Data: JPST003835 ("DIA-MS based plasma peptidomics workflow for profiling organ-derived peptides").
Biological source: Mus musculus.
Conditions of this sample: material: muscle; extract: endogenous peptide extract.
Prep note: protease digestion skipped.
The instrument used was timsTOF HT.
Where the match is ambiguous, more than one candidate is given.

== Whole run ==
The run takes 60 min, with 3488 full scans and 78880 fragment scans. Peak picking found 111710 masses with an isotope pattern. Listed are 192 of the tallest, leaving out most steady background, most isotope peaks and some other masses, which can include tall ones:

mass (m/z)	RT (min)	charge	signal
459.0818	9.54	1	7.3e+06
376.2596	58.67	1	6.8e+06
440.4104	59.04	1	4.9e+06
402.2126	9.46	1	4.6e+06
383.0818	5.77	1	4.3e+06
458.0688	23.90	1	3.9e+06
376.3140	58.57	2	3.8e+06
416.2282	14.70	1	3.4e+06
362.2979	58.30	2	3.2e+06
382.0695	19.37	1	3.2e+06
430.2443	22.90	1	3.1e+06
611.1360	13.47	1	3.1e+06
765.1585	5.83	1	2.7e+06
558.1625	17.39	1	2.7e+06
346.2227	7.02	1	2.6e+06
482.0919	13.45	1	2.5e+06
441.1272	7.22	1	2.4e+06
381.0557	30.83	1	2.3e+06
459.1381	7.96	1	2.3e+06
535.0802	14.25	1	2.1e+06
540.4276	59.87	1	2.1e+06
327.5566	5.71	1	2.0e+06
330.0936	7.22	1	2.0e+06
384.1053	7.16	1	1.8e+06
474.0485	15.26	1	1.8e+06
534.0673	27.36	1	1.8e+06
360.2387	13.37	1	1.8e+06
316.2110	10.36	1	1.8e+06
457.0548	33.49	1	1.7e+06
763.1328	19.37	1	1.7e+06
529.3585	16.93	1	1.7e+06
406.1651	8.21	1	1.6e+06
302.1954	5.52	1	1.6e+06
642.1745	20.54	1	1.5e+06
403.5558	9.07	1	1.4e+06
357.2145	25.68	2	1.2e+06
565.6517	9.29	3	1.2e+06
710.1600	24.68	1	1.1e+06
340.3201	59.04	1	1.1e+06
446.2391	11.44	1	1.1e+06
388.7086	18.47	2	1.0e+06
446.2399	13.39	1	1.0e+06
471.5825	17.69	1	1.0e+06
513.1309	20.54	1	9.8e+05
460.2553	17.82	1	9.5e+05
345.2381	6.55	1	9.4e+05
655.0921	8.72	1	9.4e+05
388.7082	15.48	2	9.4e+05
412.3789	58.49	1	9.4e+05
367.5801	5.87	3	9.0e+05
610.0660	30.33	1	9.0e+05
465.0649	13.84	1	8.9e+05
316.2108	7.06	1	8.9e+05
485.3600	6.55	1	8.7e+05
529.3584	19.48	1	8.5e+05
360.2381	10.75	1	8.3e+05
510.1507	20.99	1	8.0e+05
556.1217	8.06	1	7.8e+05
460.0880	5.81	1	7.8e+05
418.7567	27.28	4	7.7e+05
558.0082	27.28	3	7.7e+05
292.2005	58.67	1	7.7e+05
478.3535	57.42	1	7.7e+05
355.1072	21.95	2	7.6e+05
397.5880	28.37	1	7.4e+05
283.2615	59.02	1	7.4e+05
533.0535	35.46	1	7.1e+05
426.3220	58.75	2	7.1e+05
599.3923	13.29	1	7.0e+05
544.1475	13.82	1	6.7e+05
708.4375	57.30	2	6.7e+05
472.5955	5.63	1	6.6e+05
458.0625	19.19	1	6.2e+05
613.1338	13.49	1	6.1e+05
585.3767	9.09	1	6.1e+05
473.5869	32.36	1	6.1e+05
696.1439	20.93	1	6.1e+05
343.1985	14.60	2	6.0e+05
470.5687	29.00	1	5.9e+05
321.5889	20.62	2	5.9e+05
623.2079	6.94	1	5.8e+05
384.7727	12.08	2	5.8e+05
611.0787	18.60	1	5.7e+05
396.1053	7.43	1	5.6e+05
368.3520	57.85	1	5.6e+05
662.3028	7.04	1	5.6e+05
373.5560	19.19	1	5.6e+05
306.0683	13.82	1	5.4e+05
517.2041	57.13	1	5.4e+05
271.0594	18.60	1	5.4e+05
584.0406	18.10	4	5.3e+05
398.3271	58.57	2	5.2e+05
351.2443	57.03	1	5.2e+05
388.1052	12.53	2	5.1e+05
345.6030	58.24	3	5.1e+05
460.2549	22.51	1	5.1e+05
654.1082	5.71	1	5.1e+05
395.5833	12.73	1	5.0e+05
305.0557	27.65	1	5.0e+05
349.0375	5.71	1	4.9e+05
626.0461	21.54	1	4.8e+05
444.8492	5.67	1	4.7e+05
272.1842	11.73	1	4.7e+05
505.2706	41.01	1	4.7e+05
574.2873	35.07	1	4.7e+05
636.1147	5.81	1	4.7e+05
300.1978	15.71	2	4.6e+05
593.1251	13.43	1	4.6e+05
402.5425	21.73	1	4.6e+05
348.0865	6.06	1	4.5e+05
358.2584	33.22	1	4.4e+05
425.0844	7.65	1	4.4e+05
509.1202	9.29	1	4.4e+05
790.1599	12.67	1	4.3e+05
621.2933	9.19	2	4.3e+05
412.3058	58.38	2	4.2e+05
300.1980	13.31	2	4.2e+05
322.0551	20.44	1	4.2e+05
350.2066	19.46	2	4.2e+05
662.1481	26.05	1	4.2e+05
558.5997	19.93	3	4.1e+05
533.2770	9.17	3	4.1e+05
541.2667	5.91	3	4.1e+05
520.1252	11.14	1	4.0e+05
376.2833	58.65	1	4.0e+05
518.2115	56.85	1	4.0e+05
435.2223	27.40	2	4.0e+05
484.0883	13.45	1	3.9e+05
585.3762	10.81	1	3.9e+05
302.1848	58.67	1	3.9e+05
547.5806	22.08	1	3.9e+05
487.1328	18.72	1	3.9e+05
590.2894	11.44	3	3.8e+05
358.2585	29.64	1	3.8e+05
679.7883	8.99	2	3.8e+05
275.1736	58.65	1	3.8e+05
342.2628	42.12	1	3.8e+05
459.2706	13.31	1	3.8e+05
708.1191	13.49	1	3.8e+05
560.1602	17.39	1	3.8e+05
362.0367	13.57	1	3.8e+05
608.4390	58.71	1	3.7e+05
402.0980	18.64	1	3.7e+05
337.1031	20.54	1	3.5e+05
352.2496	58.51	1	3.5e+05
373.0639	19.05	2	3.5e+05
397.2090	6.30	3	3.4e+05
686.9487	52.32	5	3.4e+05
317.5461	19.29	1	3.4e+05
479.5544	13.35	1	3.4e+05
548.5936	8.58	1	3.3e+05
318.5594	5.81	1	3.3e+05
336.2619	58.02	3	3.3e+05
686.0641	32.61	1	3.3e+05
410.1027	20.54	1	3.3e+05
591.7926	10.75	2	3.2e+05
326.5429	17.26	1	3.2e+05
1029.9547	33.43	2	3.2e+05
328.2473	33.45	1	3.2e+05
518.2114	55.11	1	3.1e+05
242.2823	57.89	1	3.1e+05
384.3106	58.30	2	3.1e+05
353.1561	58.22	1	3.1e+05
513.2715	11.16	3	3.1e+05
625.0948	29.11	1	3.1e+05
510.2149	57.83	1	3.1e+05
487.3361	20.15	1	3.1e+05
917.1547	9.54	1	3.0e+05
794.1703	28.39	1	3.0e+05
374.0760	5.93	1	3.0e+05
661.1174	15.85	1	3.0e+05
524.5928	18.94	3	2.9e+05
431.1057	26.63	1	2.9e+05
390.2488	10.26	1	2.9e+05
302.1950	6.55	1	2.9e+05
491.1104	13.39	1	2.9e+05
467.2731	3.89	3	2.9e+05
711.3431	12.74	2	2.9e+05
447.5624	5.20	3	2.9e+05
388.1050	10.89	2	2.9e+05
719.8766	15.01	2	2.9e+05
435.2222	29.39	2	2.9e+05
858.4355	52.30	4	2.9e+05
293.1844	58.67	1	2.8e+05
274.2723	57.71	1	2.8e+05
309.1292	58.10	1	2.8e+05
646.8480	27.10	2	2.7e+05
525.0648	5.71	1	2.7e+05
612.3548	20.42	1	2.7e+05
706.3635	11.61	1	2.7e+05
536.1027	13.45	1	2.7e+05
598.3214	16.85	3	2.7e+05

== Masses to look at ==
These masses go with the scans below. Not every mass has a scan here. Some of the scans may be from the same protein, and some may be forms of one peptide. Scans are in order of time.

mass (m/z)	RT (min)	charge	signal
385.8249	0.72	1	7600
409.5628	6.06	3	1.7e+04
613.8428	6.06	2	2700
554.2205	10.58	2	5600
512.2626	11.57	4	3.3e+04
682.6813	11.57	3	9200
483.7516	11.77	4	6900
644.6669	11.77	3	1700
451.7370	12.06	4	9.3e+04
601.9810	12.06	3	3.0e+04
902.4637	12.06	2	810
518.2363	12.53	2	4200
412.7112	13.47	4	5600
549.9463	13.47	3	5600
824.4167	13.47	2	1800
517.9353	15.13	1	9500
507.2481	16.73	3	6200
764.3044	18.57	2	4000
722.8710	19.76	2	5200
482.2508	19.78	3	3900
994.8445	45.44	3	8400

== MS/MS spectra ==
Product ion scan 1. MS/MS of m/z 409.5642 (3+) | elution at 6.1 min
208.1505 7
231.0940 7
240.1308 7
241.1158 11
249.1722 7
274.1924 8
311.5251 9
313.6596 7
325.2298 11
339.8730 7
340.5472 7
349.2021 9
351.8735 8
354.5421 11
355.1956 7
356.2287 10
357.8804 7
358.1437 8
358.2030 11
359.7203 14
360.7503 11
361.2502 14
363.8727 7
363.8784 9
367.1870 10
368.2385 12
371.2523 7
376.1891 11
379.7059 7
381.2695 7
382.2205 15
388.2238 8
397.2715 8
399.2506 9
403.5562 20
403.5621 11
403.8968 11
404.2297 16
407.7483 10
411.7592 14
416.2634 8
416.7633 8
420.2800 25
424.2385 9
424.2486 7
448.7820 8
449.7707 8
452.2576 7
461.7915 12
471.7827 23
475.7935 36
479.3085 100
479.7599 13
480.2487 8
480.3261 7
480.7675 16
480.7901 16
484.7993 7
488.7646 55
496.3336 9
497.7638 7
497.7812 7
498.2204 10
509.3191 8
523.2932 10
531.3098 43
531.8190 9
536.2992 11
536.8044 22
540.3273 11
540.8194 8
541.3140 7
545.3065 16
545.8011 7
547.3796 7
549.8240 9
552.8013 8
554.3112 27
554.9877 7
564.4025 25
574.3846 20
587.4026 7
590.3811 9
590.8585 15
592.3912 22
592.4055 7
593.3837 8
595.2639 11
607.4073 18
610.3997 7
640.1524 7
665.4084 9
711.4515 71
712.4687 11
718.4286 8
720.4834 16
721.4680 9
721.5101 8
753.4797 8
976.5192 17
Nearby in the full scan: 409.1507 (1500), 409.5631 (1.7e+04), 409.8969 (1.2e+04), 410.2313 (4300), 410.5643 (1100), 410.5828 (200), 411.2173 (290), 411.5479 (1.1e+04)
Ion assignments:
- 361.2502: y3 +KLT
- 711.4515: y6 +PRP
- 356.2287: y6^2
- 420.2800: y7^2 +K
- 484.7993: y8^2 +E
- 497.7638: b8^2
- 554.3112: b9^2 +L
- 411.7592: y7-NH3^2
- 475.7935: y8-H2O^2
- 498.2204: b4-H2O
- 595.2639: b5-H2O
- 376.1891: b6-H2O^2
- 976.5192: b8-H2O
- 488.7646: b8-H2O^2
- 545.3065: b9-H2O^2
- 545.8011: b9-NH3^2
- 231.0940: a2
- 403.5621: p-H2O^3
- 355.1956: internal EKP
- 479.3085: internal KPRP
- 592.3912: internal PRPKL
- 403.8968: p-H2O^3 13C
- 404.2297: p-H2O^3 13C2
Suggested sequence: EEEKPRPKLT
Certainty: 99%
Other candidates: none found

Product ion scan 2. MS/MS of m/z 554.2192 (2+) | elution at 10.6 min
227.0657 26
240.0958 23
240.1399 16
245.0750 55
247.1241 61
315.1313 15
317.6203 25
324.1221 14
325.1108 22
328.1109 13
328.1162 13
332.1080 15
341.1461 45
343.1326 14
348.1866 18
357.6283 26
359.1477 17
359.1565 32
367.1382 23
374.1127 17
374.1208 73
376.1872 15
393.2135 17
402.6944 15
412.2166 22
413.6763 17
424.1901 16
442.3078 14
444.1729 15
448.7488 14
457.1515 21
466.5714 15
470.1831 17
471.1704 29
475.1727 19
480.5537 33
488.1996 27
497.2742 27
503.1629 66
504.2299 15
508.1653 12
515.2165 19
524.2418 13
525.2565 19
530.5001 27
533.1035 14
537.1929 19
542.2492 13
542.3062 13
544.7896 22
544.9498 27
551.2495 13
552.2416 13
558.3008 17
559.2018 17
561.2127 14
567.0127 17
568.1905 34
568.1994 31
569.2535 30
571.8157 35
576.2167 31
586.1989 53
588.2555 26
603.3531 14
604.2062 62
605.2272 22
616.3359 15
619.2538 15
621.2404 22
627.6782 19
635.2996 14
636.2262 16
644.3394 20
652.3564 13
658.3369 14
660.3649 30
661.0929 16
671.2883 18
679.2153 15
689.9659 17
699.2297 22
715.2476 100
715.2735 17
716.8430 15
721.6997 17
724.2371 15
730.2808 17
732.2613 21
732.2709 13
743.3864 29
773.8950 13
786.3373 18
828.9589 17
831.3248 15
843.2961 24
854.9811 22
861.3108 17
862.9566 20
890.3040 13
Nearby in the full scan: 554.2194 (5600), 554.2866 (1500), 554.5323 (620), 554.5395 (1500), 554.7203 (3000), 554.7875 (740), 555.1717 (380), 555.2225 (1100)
Ion assignments:
- 247.1241: y2 +VE
- 504.2299: y4 +EQ
- 245.0750: b2 +(ac)-SD
- 374.1208: b3 +E
- 503.1629: b4 +E
- 604.2062: b5 +T
- 861.3108: b7 +EQ
- 588.2555: y5-NH3
- 227.0657: b2-H2O
- 586.1989: b5-H2O
- 715.2476: b6-H2O
- 843.2961: b7-H2O
- 576.2167: a5
- 341.1461: internal TEQ-H2O
- 359.1565: internal TEQ
- 488.1996: internal ETEQ
Suggested sequence: (ac)-SDEETEQVE
Certainty: 70%
Other candidates: none of these, probability 30%

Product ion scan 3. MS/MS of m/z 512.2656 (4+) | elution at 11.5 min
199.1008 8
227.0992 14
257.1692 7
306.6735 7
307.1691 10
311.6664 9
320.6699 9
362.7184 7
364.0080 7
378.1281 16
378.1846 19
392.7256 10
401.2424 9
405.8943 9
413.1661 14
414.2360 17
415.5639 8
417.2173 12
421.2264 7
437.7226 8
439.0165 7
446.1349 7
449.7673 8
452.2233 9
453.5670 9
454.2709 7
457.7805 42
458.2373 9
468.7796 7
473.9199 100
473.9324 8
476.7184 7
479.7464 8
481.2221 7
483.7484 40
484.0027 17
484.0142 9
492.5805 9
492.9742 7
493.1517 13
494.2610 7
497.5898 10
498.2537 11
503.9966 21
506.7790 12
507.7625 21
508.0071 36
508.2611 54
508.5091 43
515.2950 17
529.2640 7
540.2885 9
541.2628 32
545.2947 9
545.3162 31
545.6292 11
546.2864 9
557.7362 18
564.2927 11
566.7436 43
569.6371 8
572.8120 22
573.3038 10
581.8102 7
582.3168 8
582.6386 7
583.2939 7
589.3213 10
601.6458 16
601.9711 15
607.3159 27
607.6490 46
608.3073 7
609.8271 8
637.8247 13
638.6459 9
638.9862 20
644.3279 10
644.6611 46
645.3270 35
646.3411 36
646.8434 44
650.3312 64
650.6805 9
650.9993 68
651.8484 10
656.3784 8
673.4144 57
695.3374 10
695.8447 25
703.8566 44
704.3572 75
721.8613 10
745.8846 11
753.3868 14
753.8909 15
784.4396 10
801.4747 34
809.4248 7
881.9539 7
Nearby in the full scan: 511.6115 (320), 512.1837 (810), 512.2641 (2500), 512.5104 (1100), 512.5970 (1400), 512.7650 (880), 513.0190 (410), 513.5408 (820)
Ion assignments:
- 417.2173: y3 +RQN
- 545.3162: y4 +K
- 673.4144: y5 +K
- 801.4747: y6 +Q
- 401.2424: y6^2
- 457.7805: y7^2 +I
- 515.2950: y8^2 +D
- 572.8120: y9^2 +D
- 646.3411: y10^2 +F
- 703.8566: y11^2 +D
- 753.3868: y12^2 +V
- 545.2947: y13^3 +K
- 881.9539: y14^2 +E
- 607.3159: y15^3 +G
- 650.3312: y16^3 +E
- 227.0992: b2 +PE
- 413.1661: b4 +GE
- 541.2628: b5 +K
- 320.6699: b6^2 +V
- 378.1846: b7^2 +D
- 566.7436: b10^2 +FDD
- 656.3784: y5-NH3
- 784.4396: y6-NH3
- 392.7256: y6-NH3^2
- 506.7790: y8-NH3^2
- 564.2927: y9-NH3^2
- 637.8247: y10-NH3^2
- 695.3374: y11-NH3^2
- 311.6664: b6-H2O^2
- 557.7362: b10-H2O^2
- 507.7625: p-H2O^4
- 508.0071: p-NH3^4
- 378.1281: internal DFD
- 414.2360: internal GEKV
- 508.2611: p-NH3^4 13C
- 508.5091: p-NH3^4 13C2
- 545.6292: y13^3 13C
- 607.6490: y15^3 13C
- 646.8434: y10^2 13C
- 704.3572: y11^2 13C
- 753.8909: y12^2 13C
Suggested sequence: PEGEKVDFDDIQKKRQN
Certainty: 99%
Other candidates: none found

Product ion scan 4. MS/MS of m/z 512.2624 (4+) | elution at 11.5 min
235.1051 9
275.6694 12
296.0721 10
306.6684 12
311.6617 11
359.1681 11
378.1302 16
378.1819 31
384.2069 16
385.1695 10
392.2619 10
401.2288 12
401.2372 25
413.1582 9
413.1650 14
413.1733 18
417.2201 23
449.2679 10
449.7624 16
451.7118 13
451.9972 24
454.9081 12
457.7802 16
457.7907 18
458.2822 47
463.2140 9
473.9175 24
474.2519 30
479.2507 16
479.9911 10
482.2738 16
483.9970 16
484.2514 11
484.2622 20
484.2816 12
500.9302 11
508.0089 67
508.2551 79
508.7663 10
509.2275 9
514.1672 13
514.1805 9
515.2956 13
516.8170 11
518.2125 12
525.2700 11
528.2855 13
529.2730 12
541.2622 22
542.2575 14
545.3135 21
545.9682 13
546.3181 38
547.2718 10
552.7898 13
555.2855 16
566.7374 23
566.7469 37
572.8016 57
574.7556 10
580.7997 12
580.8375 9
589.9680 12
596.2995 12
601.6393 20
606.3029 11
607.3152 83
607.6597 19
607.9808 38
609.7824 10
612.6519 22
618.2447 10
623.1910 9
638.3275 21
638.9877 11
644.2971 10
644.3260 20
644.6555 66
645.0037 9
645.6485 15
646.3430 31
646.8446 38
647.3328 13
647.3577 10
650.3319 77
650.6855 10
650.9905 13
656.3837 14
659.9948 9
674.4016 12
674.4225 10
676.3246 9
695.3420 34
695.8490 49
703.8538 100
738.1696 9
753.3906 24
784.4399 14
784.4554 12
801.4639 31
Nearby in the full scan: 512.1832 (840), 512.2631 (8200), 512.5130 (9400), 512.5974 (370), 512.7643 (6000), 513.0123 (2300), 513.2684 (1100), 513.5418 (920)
Same precursor as scan 3 and at about the same time. Shared peaks include that scan's y7^2, y8^2, y9^2, y10^2, y11^2, y12^2, y15^3 and y16^3.
Ion assignments:
- 417.2201: y3 +RQN
- 545.3135: y4 +K
- 801.4639: y6 +QK
- 401.2372: y6^2
- 457.7802: y7^2 +I
- 515.2956: y8^2 +D
- 572.8016: y9^2 +D
- 646.3430: y10^2 +F
- 703.8538: y11^2 +D
- 753.3906: y12^2 +V
- 607.3152: y15^3 +GEK
- 650.3319: y16^3 +E
- 413.1650: b4
- 541.2622: b5 +K
- 378.1819: b7^2 +VD
- 451.7118: b8^2 +F
- 509.2275: b9^2 +D
- 566.7469: b10^2 +D
- 528.2855: y4-NH3
- 656.3837: y5-NH3
- 784.4399: y6-NH3
- 449.2679: y7-NH3^2
- 695.3420: y11-NH3^2
- 311.6617: b6-H2O^2
- 385.1695: a4
- 508.0089: p-NH3^4
- 378.1302: internal DFD
- 508.2551: p-NH3^4 13C
- 646.8446: y10^2 13C
- 695.8490: y11-NH3^2 13C
Suggested sequence: PEGEKVDFDDIQKKRQN
Certainty: 99%
Other candidates: none found

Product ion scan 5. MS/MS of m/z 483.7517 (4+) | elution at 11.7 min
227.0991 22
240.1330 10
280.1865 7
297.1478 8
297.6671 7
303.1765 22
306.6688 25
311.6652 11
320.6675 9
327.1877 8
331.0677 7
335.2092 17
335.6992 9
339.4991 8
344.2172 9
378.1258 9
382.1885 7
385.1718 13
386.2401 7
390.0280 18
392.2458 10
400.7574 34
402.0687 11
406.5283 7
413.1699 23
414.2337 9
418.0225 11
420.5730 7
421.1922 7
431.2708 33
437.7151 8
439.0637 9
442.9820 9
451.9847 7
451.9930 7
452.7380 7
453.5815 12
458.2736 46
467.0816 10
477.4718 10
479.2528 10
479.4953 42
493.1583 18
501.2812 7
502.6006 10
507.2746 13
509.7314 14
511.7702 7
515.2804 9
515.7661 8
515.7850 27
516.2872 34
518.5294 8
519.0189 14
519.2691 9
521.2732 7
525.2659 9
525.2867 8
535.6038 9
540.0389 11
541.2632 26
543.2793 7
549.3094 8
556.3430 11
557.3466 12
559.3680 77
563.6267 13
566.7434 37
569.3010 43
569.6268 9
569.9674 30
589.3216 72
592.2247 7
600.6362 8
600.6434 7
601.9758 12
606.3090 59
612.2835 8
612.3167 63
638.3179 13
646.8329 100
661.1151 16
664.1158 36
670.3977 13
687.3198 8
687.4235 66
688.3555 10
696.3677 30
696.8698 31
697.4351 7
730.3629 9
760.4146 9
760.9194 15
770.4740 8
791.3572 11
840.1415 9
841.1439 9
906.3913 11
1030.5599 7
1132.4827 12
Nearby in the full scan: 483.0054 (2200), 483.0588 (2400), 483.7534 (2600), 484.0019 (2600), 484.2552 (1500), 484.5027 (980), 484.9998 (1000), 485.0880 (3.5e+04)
Compared with scan 4, this peptide measures about 114.04 Da lighter. Recurring here: that scan's b4, b5 and b10^2. Moved by the same mass, divided by the ion's charge: scan 4's y3 to 303.1765 (y2 here), y4 to 431.2708 (y3 here), y6 to 687.4235 (y5 here), y6^2 to 344.2172 (y5^2 here), y7^2 to 400.7574 (y6^2 here).
Ion assignments:
- 303.1765: y2 +RQ
- 431.2708: y3 +K
- 559.3680: y4 +K
- 280.1865: y4^2
- 687.4235: y5 +Q
- 344.2172: y5^2
- 400.7574: y6^2 +I
- 458.2736: y7^2 +D
- 1030.5599: y8 +D
- 515.7850: y8^2
- 589.3216: y9^2 +F
- 646.8329: y10^2 +D
- 696.3677: y11^2 +V
- 760.4146: y12^2 +K
- 507.2746: y12^3
- 569.3010: y14^3 +GE
- 612.3167: y15^3 +E
- 227.0991: b2 +PE
- 413.1699: b4 +GE
- 541.2632: b5 +K
- 320.6675: b6^2 +V
- 1132.4827: b10
- 566.7434: b10^2
- 687.3198: b12^2 +IQ
- 670.3977: y5-NH3
- 335.6992: y5-NH3^2
- 392.2458: y6-NH3^2
- 638.3179: y10-NH3^2
- 311.6652: b6-H2O^2
- 385.1718: a4
- 479.2528: p-H2O^4
- 479.4953: p-NH3^4
- 414.2337: internal GEKV
- 493.1583: internal DFDD
- 516.2872: y8^2 13C
- 696.8698: y11^2 13C
- 760.9194: y12^2 13C
Suggested sequence: PEGEKVDFDDIQKKRQ
Certainty: 99%
Other candidates: none found

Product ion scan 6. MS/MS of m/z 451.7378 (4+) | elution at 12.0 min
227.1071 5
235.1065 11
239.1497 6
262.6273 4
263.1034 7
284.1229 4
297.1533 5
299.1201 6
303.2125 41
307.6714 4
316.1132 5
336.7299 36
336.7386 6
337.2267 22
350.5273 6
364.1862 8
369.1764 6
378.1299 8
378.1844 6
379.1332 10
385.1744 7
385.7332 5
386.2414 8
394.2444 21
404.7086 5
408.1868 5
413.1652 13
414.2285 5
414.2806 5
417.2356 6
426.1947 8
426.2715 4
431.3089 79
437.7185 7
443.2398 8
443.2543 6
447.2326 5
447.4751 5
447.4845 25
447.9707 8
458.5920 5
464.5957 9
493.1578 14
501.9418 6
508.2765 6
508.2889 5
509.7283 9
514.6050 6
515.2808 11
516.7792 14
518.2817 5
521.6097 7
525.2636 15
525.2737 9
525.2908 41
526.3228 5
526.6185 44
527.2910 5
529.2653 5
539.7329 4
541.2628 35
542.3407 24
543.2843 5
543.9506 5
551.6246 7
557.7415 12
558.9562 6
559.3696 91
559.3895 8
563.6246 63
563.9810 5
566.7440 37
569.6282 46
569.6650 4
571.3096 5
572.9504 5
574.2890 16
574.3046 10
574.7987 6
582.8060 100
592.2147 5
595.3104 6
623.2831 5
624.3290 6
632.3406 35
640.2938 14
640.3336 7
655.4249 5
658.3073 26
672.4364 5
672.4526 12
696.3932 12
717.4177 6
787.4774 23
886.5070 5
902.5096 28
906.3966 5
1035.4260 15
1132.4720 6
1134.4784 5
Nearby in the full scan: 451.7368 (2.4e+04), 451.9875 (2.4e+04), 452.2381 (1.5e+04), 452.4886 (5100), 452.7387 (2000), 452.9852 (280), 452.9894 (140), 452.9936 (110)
Compared with scan 5, the neutral mass is about 128.06 Da lighter. The peaks in common include that scan's b4, b5, b10 and b10^2. Moved by the same mass, divided by the ion's charge: that scan's b12^2 to 623.2831 (b11^2 here), y3 to 303.2125 (y2 here), y4 to 431.3089 (y3 here), y5 to 559.3696 (y4 here), y6^2 to 336.7299 (y5^2 here).
Ion assignments:
- 303.2125: y2 +KR
- 431.3089: y3 +K
- 559.3696: y4 +Q
- 672.4526: y5 +I
- 336.7299: y5^2
- 787.4774: y6 +D
- 394.2444: y6^2
- 902.5096: y7 +D
- 525.2908: y8^2 +F
- 350.5273: y8^3
- 582.8060: y9^2 +D
- 632.3406: y10^2 +V
- 696.3932: y11^2 +K
- 464.5957: y11^3
- 526.6185: y13^3 +GE
- 569.6282: y14^3 +E
- 227.1071: b2 +PE
- 284.1229: b3 +G
- 413.1652: b4 +E
- 541.2628: b5 +K
- 640.3336: b6 +V
- 378.1844: b7^2 +D
- 1132.4720: b10 +FDD
- 566.7440: b10^2
- 623.2831: b11^2 +I
- 543.9506: b14^3 +QKK
- 414.2806: y3-NH3
- 542.3407: y4-NH3
- 655.4249: y5-NH3
- 385.7332: y6-NH3^2
- 443.2398: y7-NH3^2
- 516.7792: y8-NH3^2
- 574.2890: y9-NH3^2
- 369.1764: b7-H2O^2
- 557.7415: b10-H2O^2
- 385.1744: a4
- 447.2326: p-H2O^4
- 447.4751: p-NH3^4
- 235.1065: internal DF-CO
- 263.1034: internal DF
- 316.1132: internal EGE
- 378.1299: internal DFD
- 493.1578: internal DFDD
Suggested sequence: PEGEKVDFDDIQKKR
Certainty: 99%
Other candidates: none found

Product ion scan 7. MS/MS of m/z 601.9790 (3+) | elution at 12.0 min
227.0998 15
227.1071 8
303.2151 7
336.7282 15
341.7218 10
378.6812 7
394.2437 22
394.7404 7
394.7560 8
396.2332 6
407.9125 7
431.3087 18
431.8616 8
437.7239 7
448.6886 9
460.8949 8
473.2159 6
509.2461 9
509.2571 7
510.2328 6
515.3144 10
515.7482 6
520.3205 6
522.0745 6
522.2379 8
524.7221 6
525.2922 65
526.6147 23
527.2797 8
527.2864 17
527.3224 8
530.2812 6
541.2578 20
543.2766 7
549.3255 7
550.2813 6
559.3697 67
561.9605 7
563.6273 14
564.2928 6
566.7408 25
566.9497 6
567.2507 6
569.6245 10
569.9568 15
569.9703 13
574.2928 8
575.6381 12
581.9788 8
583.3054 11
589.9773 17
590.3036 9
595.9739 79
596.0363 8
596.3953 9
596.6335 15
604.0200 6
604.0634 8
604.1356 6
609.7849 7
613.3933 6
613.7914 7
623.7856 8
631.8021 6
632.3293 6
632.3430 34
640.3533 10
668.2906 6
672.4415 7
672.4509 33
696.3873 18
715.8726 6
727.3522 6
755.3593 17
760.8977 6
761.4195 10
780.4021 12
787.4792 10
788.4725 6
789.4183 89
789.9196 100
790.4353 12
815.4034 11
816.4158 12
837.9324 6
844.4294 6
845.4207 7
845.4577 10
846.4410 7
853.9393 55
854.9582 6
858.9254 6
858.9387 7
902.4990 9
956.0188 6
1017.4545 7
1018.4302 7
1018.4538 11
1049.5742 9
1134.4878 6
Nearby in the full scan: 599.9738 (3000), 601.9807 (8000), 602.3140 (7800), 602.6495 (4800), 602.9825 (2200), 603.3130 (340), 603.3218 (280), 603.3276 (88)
Same neutral mass as scan 6, in a different charge state and at about the same time. Recurring here: that scan's y6, y6^2, y7, y8^2, y10^2, y11^2, y13^3 and y14^3.
Ion assignments:
- 303.2151: y2 +KR
- 431.3087: y3 +K
- 559.3697: y4 +Q
- 672.4509: y5 +I
- 336.7282: y5^2
- 787.4792: y6 +D
- 394.2437: y6^2
- 902.4990: y7 +D
- 1049.5742: y8 +F
- 525.2922: y8^2
- 632.3430: y10^2 +VD
- 696.3873: y11^2 +K
- 760.8977: y12^2 +E
- 789.4183: y13^2 +G
- 526.6147: y13^3
- 853.9393: y14^2 +E
- 569.6245: y14^3
- 227.0998: b2 +PE
- 541.2578: b5 +GEK
- 755.3593: b7 +VD
- 1017.4545: b9 +FD
- 566.7408: b10^2 +D
- 815.4034: b14^2
- 574.2928: y9-NH3^2
- 780.4021: y13-H2O^2
- 845.4207: y14-NH3^2
- 595.9739: p-H2O^3
- 569.9568: y14^3 13C
- 789.9196: y13^2 13C
Suggested sequence: PEGEKVDFDDIQKKR
Certainty: 99%
Other candidates: none found

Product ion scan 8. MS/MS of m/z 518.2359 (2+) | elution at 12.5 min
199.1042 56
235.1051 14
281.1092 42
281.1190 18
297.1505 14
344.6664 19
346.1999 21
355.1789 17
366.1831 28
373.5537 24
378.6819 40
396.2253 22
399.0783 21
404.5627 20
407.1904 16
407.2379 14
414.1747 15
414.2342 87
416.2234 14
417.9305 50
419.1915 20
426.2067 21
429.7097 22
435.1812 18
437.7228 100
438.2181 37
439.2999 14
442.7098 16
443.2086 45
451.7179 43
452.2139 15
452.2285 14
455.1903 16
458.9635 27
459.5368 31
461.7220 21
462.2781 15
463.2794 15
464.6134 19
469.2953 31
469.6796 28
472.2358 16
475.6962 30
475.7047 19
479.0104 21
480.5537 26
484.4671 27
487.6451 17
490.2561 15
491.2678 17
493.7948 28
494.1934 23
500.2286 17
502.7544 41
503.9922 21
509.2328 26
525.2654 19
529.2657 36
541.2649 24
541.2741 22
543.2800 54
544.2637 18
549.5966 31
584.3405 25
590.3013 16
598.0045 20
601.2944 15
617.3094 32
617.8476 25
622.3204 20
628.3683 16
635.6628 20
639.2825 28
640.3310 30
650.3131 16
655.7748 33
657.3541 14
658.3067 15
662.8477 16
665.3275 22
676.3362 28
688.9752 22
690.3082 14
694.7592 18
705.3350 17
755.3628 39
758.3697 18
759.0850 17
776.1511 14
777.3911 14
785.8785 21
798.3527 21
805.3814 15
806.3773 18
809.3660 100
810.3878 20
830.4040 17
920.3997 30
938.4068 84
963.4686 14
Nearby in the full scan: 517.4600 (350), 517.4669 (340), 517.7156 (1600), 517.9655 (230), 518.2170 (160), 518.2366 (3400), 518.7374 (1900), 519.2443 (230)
Against scan 7, the neutral mass is about 768.46 Da lighter. The peaks in common include scan 7's b5 and b7. Moved by the same mass: scan 7's y8 to 281.1092 (y2 here).
Ion assignments:
- 281.1092: y2 +FD
- 809.3660: y7
- 938.4068: y8 +E
- 541.2649: b5
- 640.3310: b6 +V
- 755.3628: b7 +D
- 451.7179: b8^2 +F
- 920.3997: y8-H2O
- 622.3204: b6-H2O
- 442.7098: b8-H2O^2
- 443.2086: b8-NH3^2
- 199.1042: a2
- 509.2328: p-H2O^2
- 414.2342: internal GEKV
Suggested sequence: PEGEKVDFD
Certainty: 95%
Other candidates: none found

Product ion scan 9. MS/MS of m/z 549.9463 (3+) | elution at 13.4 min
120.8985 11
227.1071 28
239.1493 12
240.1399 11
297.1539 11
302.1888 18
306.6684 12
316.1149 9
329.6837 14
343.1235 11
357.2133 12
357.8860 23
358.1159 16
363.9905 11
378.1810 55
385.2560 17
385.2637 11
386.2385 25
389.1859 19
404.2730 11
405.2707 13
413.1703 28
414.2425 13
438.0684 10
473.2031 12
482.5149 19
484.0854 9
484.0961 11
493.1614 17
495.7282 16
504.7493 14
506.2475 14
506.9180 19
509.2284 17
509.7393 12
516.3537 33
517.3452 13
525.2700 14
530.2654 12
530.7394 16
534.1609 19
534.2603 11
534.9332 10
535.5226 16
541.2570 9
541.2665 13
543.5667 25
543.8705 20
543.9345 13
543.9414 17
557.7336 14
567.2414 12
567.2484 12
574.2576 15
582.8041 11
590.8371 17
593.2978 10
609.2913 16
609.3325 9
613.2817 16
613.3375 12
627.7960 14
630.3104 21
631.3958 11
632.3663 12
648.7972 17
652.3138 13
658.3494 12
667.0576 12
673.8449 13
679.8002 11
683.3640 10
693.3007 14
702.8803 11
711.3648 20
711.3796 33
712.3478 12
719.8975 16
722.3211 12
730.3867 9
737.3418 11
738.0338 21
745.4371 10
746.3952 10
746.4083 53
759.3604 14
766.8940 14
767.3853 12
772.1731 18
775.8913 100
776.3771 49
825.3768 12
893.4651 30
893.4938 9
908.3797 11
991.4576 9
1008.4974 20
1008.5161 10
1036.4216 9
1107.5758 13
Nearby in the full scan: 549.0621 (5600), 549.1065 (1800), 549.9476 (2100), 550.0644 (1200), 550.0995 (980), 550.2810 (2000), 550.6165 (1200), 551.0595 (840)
Against scan 7, this peptide measures about 156.10 Da lighter. Shared peaks include that scan's b2 and b5. Moved by the same mass, divided by the ion's charge: scan 7's y5 to 516.3537 (y4 here), y7 to 746.4083 (y6 here), y8 to 893.4651 (y7 here), y13^2 to 711.3648 (y12^2 here), y14^2 to 775.8913 (y13^2 here).
Ion assignments:
- 516.3537: y4
- 746.4083: y6 +DD
- 893.4651: y7 +F
- 1008.4974: y8 +D
- 504.7493: y8^2
- 1107.5758: y9 +V
- 711.3648: y12^2 +GEK
- 775.8913: y13^2 +E
- 227.1071: b2 +PE
- 413.1703: b4 +GE
- 541.2570: b5 +K
- 378.1810: b7^2 +VD
- 509.2284: b9^2 +FD
- 385.2560: y3-H2O
- 386.2385: y3-NH3
- 991.4576: y8-NH3
- 609.3325: y10-H2O^2
- 673.8449: y11-H2O^2
- 766.8940: y13-H2O^2
- 767.3853: y13-NH3^2
- 737.3418: b7-H2O
- 557.7336: b10-H2O^2
- 543.9414: p-H2O^3
- 316.1149: internal EGE
- 357.2133: internal EKV
Suggested sequence: PEGEKVDFDDIQKK
Certainty: 99%
Other candidates: none found

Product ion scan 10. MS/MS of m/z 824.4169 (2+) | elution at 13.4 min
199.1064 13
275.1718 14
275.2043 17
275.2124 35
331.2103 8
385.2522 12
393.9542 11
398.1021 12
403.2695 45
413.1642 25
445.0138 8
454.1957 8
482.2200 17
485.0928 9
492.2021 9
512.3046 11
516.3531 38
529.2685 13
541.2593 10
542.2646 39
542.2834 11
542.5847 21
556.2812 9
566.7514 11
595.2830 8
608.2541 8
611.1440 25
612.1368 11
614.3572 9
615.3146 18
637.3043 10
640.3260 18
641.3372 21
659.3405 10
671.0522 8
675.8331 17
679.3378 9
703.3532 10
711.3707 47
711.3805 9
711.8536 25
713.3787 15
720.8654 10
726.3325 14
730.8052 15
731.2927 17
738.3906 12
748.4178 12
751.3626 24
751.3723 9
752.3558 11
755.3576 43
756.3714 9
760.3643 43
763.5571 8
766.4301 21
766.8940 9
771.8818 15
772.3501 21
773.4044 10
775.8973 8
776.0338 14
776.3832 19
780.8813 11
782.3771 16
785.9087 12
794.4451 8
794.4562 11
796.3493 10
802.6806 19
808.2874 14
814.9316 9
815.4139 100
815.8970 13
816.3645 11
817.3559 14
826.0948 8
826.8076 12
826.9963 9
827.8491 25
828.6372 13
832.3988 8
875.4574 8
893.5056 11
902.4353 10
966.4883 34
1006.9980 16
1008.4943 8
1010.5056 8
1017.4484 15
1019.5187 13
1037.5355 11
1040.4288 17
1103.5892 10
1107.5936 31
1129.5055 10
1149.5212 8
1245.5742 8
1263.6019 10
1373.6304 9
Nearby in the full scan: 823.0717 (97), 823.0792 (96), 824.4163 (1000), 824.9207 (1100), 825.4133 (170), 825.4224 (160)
The same neutral mass as scan 9, at another charge and at about the same time. Shared peaks include scan 9's b4, b5, y4, y8, y12^2 and y13^2.
Ion assignments:
- 275.2043: y2 +KK
- 403.2695: y3 +Q
- 516.3531: y4 +I
- 1008.4943: y8
- 711.3707: y12^2
- 775.8973: y13^2 +E
- 413.1642: b4
- 541.2593: b5 +K
- 640.3260: b6 +V
- 755.3576: b7 +D
- 902.4353: b8 +F
- 1017.4484: b9 +D
- 566.7514: b10^2 +D
- 1245.5742: b11 +I
- 1373.6304: b12 +Q
- 751.3626: b13^2 +K
- 614.3572: y5-NH3
- 875.4574: y7-H2O
- 766.8940: y13-H2O^2
- 199.1064: a2
- 815.4139: p-H2O^2
- 815.8970: p-NH3^2
Suggested sequence: PEGEKVDFDDIQKK
Certainty: 99%
Other candidates: none found

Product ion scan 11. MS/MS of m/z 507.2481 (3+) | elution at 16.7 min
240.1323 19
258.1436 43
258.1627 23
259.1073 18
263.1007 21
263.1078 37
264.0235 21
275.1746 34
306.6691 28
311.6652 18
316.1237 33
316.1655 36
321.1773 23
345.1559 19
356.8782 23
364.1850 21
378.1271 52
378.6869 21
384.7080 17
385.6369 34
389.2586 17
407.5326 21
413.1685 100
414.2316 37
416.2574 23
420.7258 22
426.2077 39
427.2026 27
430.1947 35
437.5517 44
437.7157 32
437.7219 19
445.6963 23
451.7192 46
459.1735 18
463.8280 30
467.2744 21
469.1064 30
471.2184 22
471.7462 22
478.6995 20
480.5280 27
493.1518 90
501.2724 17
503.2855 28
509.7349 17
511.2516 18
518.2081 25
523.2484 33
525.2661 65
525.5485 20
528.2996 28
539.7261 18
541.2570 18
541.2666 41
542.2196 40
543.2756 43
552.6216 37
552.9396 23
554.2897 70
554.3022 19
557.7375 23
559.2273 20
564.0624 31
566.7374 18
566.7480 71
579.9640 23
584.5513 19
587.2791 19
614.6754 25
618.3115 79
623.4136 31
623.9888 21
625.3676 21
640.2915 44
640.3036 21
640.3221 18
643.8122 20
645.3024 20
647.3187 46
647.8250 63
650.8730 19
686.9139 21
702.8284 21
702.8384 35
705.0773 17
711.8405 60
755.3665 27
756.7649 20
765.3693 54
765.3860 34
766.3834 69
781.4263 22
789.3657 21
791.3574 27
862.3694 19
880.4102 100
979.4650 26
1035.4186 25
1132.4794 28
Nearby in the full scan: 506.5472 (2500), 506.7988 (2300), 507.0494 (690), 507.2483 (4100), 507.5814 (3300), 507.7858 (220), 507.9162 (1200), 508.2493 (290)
Against scan 9, the neutral mass is about 128.09 Da lighter. Recurring here: scan 9's b4 and b5. Shifted by that mass, divided by the ion's charge: that scan's y6 to 618.3115 (y5 here), y7 to 765.3860 (y6 here), y8 to 880.4102 (y7 here), y9 to 979.4650 (y8 here), y12^2 to 647.3187 (y11^2 here).
Ion assignments:
- 275.1746: y2 +QK
- 503.2855: y4 +DI
- 618.3115: y5 +D
- 765.3860: y6 +F
- 880.4102: y7 +D
- 979.4650: y8 +V
- 554.2897: y9^2 +K
- 647.3187: y11^2 +GE
- 711.8405: y12^2 +E
- 413.1685: b4
- 541.2570: b5 +K
- 640.3221: b6 +V
- 755.3665: b7 +D
- 451.7192: b8^2 +F
- 1132.4794: b10 +DD
- 566.7480: b10^2
- 258.1436: y2-NH3
- 702.8384: y12-H2O^2
- 523.2484: b5-H2O
- 311.6652: b6-H2O^2
- 557.7375: b10-H2O^2
- 647.8250: y11^2 13C
Suggested sequence: PEGEKVDFDDIQK
Certainty: 99%
Other candidates: none found

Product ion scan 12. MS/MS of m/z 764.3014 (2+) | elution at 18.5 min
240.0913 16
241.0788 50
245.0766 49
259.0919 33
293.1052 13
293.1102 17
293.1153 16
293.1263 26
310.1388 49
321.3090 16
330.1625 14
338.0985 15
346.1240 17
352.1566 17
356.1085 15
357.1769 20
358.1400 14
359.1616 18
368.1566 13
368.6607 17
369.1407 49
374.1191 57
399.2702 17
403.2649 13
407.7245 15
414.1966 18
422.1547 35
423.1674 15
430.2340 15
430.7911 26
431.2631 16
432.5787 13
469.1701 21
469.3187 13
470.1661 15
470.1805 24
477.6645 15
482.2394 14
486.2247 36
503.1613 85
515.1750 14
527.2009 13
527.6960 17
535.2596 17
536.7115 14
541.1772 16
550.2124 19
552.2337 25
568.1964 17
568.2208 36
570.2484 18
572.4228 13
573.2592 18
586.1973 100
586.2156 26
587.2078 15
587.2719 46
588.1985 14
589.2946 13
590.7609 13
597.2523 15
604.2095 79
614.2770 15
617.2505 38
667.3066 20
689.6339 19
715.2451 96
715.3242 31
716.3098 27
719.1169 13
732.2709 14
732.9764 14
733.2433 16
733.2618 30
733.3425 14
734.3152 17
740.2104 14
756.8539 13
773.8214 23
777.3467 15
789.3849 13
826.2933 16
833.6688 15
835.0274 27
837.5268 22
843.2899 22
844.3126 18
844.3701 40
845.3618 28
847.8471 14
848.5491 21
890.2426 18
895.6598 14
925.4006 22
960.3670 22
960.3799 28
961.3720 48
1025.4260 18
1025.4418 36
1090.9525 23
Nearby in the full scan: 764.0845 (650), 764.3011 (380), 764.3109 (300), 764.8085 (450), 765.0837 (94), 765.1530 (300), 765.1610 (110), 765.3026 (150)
Ion assignments:
- 310.1388: y2 +QY
- 568.2208: y4 +EE
- 1025.4418: y8
- 245.0766: b2 +(ac)-SD
- 374.1191: b3 +E
- 503.1613: b4 +E
- 604.2095: b5 +T
- 960.3799: b8 +EQV
- 293.1153: y2-NH3
- 422.1547: y3-NH3
- 550.2124: y4-H2O
- 777.3467: y6-H2O
- 356.1085: b3-H2O
- 586.1973: b5-H2O
- 715.2451: b6-H2O
- 346.1240: a3
- 357.1769: internal EQV
Suggested sequence: (ac)-SDEETEQVEEQY
Certainty: 99%
Other candidates: none found

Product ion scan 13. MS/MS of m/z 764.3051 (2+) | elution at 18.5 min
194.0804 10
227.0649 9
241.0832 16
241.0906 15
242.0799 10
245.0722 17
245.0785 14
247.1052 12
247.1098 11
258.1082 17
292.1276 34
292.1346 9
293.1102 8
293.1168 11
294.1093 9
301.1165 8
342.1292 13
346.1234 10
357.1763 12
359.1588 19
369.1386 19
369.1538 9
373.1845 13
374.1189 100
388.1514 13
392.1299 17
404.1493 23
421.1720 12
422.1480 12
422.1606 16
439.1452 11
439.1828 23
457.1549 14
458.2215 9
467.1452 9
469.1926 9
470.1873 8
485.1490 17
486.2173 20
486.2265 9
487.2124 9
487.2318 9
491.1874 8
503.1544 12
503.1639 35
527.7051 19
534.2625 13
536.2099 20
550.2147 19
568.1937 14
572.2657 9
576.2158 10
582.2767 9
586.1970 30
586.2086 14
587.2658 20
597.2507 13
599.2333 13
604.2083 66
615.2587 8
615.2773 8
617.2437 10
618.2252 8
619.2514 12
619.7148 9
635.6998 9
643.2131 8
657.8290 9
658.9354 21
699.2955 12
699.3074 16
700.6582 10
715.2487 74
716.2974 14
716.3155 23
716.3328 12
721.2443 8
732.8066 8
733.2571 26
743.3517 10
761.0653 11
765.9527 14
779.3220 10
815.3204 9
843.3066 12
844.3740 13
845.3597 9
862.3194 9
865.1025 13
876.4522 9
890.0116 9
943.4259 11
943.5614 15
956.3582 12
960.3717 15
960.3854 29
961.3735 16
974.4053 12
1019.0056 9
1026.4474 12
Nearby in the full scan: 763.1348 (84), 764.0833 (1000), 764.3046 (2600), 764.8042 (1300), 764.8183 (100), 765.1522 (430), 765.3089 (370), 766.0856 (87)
Same precursor as scan 12 and at about the same time. The peaks in common include that scan's b2, b3, b4, b5 and b8.
Ion assignments:
- 439.1828: y3 +EQY
- 245.0785: b2 +(ac)-SD
- 374.1189: b3 +E
- 503.1639: b4 +E
- 604.2083: b5 +T
- 733.2571: b6 +E
- 960.3854: b8 +QV
- 292.1276: y2-H2O
- 293.1102: y2-NH3
- 421.1720: y3-H2O
- 422.1606: y3-NH3
- 550.2147: y4-H2O
- 227.0649: b2-H2O
- 485.1490: b4-H2O
- 586.1970: b5-H2O
- 715.2487: b6-H2O
- 843.3066: b7-H2O
- 346.1234: a3
- 576.2158: a5
- 357.1763: internal EQV
- 359.1588: internal TEQ
Suggested sequence: (ac)-SDEETEQVEEQY
Certainty: 99%
Other candidates: none found

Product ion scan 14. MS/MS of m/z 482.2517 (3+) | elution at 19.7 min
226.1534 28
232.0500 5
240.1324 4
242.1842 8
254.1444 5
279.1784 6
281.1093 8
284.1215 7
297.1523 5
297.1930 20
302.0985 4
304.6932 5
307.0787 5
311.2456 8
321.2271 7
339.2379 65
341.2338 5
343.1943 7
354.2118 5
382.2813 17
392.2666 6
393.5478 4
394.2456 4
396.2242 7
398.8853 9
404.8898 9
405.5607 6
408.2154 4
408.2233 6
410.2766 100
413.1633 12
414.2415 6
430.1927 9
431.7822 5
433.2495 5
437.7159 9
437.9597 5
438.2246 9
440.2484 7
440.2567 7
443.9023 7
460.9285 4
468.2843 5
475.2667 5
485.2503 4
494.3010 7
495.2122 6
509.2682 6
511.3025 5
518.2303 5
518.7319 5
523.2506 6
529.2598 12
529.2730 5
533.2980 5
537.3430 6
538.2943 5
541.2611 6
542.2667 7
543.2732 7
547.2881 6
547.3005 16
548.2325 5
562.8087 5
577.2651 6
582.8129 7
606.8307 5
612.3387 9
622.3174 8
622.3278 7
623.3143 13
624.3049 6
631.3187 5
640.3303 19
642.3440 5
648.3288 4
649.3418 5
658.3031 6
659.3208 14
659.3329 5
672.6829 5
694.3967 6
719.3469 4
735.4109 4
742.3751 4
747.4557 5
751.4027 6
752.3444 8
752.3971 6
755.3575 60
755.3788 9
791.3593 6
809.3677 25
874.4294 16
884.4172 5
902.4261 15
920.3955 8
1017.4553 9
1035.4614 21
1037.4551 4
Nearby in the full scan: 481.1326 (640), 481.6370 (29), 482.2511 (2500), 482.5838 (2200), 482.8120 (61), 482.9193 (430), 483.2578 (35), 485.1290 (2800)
Ion assignments:
- 281.1093: y2 +FD
- 495.2122: y4 +VD
- 623.3143: y5 +K
- 752.3444: y6 +E
- 809.3677: y7 +G
- 1035.4614: y9 +PE
- 518.2303: y9^2
- 297.1930: b3 +APK
- 410.2766: b4 +I
- 582.8129: b11^2
- 791.3593: y7-H2O
- 920.3955: y8-H2O
- 1017.4553: y9-H2O
- 279.1784: b3-H2O
- 392.2666: b4-H2O
- 382.2813: a4
- 284.1215: internal PEG
- 339.2379: internal PKI
- 343.1943: internal KVD
- 413.1633: internal PEGE
- 468.2843: internal KIPE
- 541.2611: internal PEGEK
- 640.3303: internal PEGEKV
- 518.7319: y9^2 13C
Suggested sequence: APKIPEGEKVDFD
Certainty: 99%
Other candidates: none found

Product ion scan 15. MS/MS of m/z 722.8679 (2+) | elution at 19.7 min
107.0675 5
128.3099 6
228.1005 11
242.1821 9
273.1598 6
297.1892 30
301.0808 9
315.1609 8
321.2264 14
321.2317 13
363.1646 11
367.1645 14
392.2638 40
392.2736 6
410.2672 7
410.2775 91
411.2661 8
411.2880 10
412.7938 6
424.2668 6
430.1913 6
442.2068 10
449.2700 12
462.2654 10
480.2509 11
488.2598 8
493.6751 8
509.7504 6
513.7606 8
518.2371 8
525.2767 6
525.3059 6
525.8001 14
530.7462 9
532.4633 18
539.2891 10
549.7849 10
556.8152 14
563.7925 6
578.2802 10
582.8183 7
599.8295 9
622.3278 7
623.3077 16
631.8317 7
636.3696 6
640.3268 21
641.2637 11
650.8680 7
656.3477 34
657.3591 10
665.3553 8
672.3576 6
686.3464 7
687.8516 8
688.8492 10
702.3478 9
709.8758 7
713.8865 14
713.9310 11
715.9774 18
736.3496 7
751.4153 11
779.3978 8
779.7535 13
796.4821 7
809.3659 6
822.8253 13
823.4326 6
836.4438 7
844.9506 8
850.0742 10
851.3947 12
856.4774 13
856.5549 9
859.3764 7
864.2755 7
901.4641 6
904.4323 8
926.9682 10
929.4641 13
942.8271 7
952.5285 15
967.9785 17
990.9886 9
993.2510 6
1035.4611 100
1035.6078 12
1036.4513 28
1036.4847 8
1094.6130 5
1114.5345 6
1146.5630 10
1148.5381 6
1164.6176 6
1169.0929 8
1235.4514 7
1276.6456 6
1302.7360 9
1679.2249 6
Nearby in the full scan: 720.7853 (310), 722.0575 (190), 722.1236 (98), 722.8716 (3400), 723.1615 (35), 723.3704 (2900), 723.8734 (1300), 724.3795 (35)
Same neutral mass as scan 14, at another charge and at about the same time. Recurring here: that scan's b3, b4, b11^2, y5, y7, y9 and y9^2.
Ion assignments:
- 623.3077: y5
- 809.3659: y7 +GE
- 1035.4611: y9 +PE
- 518.2371: y9^2
- 1148.5381: y10 +I
- 1276.6456: y11 +K
- 297.1892: b3 +APK
- 410.2775: b4 +I
- 636.3696: b6 +PE
- 525.3059: b10^2
- 1164.6176: b11 +D
- 582.8183: b11^2
- 656.3477: b12^2 +F
- 392.2638: b4-H2O
- 640.3268: internal PEGEKV
Suggested sequence: APKIPEGEKVDFD
Certainty: 99%
Other candidates: none found

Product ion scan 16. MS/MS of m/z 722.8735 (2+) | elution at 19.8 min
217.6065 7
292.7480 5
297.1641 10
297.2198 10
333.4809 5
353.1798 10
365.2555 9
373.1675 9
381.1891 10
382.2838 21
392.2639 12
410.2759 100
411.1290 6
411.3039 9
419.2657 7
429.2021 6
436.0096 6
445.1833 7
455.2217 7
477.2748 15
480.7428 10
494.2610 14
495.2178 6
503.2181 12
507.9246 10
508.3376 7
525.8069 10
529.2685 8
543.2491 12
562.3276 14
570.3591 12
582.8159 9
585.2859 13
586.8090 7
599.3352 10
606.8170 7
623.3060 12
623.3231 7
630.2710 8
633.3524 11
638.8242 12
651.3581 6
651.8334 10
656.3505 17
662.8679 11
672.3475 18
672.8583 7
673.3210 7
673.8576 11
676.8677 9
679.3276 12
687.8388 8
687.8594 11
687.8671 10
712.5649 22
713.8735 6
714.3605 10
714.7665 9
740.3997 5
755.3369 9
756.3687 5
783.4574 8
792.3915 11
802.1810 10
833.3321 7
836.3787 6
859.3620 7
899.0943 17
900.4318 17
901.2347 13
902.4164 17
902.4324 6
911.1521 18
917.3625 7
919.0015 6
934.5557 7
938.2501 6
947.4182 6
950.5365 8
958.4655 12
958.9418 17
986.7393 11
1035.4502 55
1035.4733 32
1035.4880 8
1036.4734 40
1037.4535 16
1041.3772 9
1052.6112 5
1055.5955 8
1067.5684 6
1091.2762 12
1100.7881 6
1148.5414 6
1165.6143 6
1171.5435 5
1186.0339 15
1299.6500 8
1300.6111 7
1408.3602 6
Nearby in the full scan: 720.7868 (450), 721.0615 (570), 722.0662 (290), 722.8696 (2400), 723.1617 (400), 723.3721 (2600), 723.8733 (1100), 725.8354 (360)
Same neutral mass as scan 14, at another charge and at about the same time. Shared peaks include scan 14's b4, b11^2, y4, y5 and y9.
Ion assignments:
- 495.2178: y4
- 623.3060: y5 +K
- 1035.4733: y9
- 1148.5414: y10 +I
- 638.8242: y11^2 +K
- 410.2759: b4
- 950.5365: b9
- 582.8159: b11^2 +VD
- 656.3505: b12^2 +F
- 392.2639: b4-H2O
- 382.2838: a4
- 713.8735: p-H2O^2
- 714.3605: p-NH3^2
- 1036.4734: y9 13C
Suggested sequence: APKIPEGEKVDFD
Certainty: 99%
Other candidates: none found

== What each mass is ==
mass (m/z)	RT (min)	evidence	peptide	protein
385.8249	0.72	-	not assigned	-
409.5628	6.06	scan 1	EEEKPRPKLT	Tnnt3
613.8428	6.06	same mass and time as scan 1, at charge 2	EEEKPRPKLT	Tnnt3
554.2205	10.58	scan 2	(ac)-SDEETEQVE (uncertain)	Tnnt3, if the peptide is right
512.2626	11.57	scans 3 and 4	PEGEKVDFDDIQKKRQN	Tnnt3
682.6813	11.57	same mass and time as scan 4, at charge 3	PEGEKVDFDDIQKKRQN	Tnnt3
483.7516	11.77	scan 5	PEGEKVDFDDIQKKRQ	Tnnt3
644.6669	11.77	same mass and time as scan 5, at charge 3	PEGEKVDFDDIQKKRQ	Tnnt3
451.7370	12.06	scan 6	PEGEKVDFDDIQKKR	Tnnt3
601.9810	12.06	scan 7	PEGEKVDFDDIQKKR	Tnnt3
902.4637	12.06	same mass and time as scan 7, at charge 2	PEGEKVDFDDIQKKR	Tnnt3
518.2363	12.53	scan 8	PEGEKVDFD	Tnnt3
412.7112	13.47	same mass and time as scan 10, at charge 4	PEGEKVDFDDIQKK	Tnnt3
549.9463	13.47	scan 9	PEGEKVDFDDIQKK	Tnnt3
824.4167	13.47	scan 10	PEGEKVDFDDIQKK	Tnnt3
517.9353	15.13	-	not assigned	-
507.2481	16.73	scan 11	PEGEKVDFDDIQK	Tnnt3
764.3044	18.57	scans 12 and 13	(ac)-SDEETEQVEEQY	Tnnt3
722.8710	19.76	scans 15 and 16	APKIPEGEKVDFD	Tnnt3
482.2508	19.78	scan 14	APKIPEGEKVDFD	Tnnt3
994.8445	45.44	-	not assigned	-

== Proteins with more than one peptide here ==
- Scans 1, 3, 4, 5, 6, 7, 8, 9, 10, 11, 12, 13, 14, 15 and 16: 9 peptides of Troponin T, fast skeletal muscle (Tnnt3, Q9QZ47). These scans cover residues 2-13 and 49-79 of its 272 residues. Scan 2 may belong here too.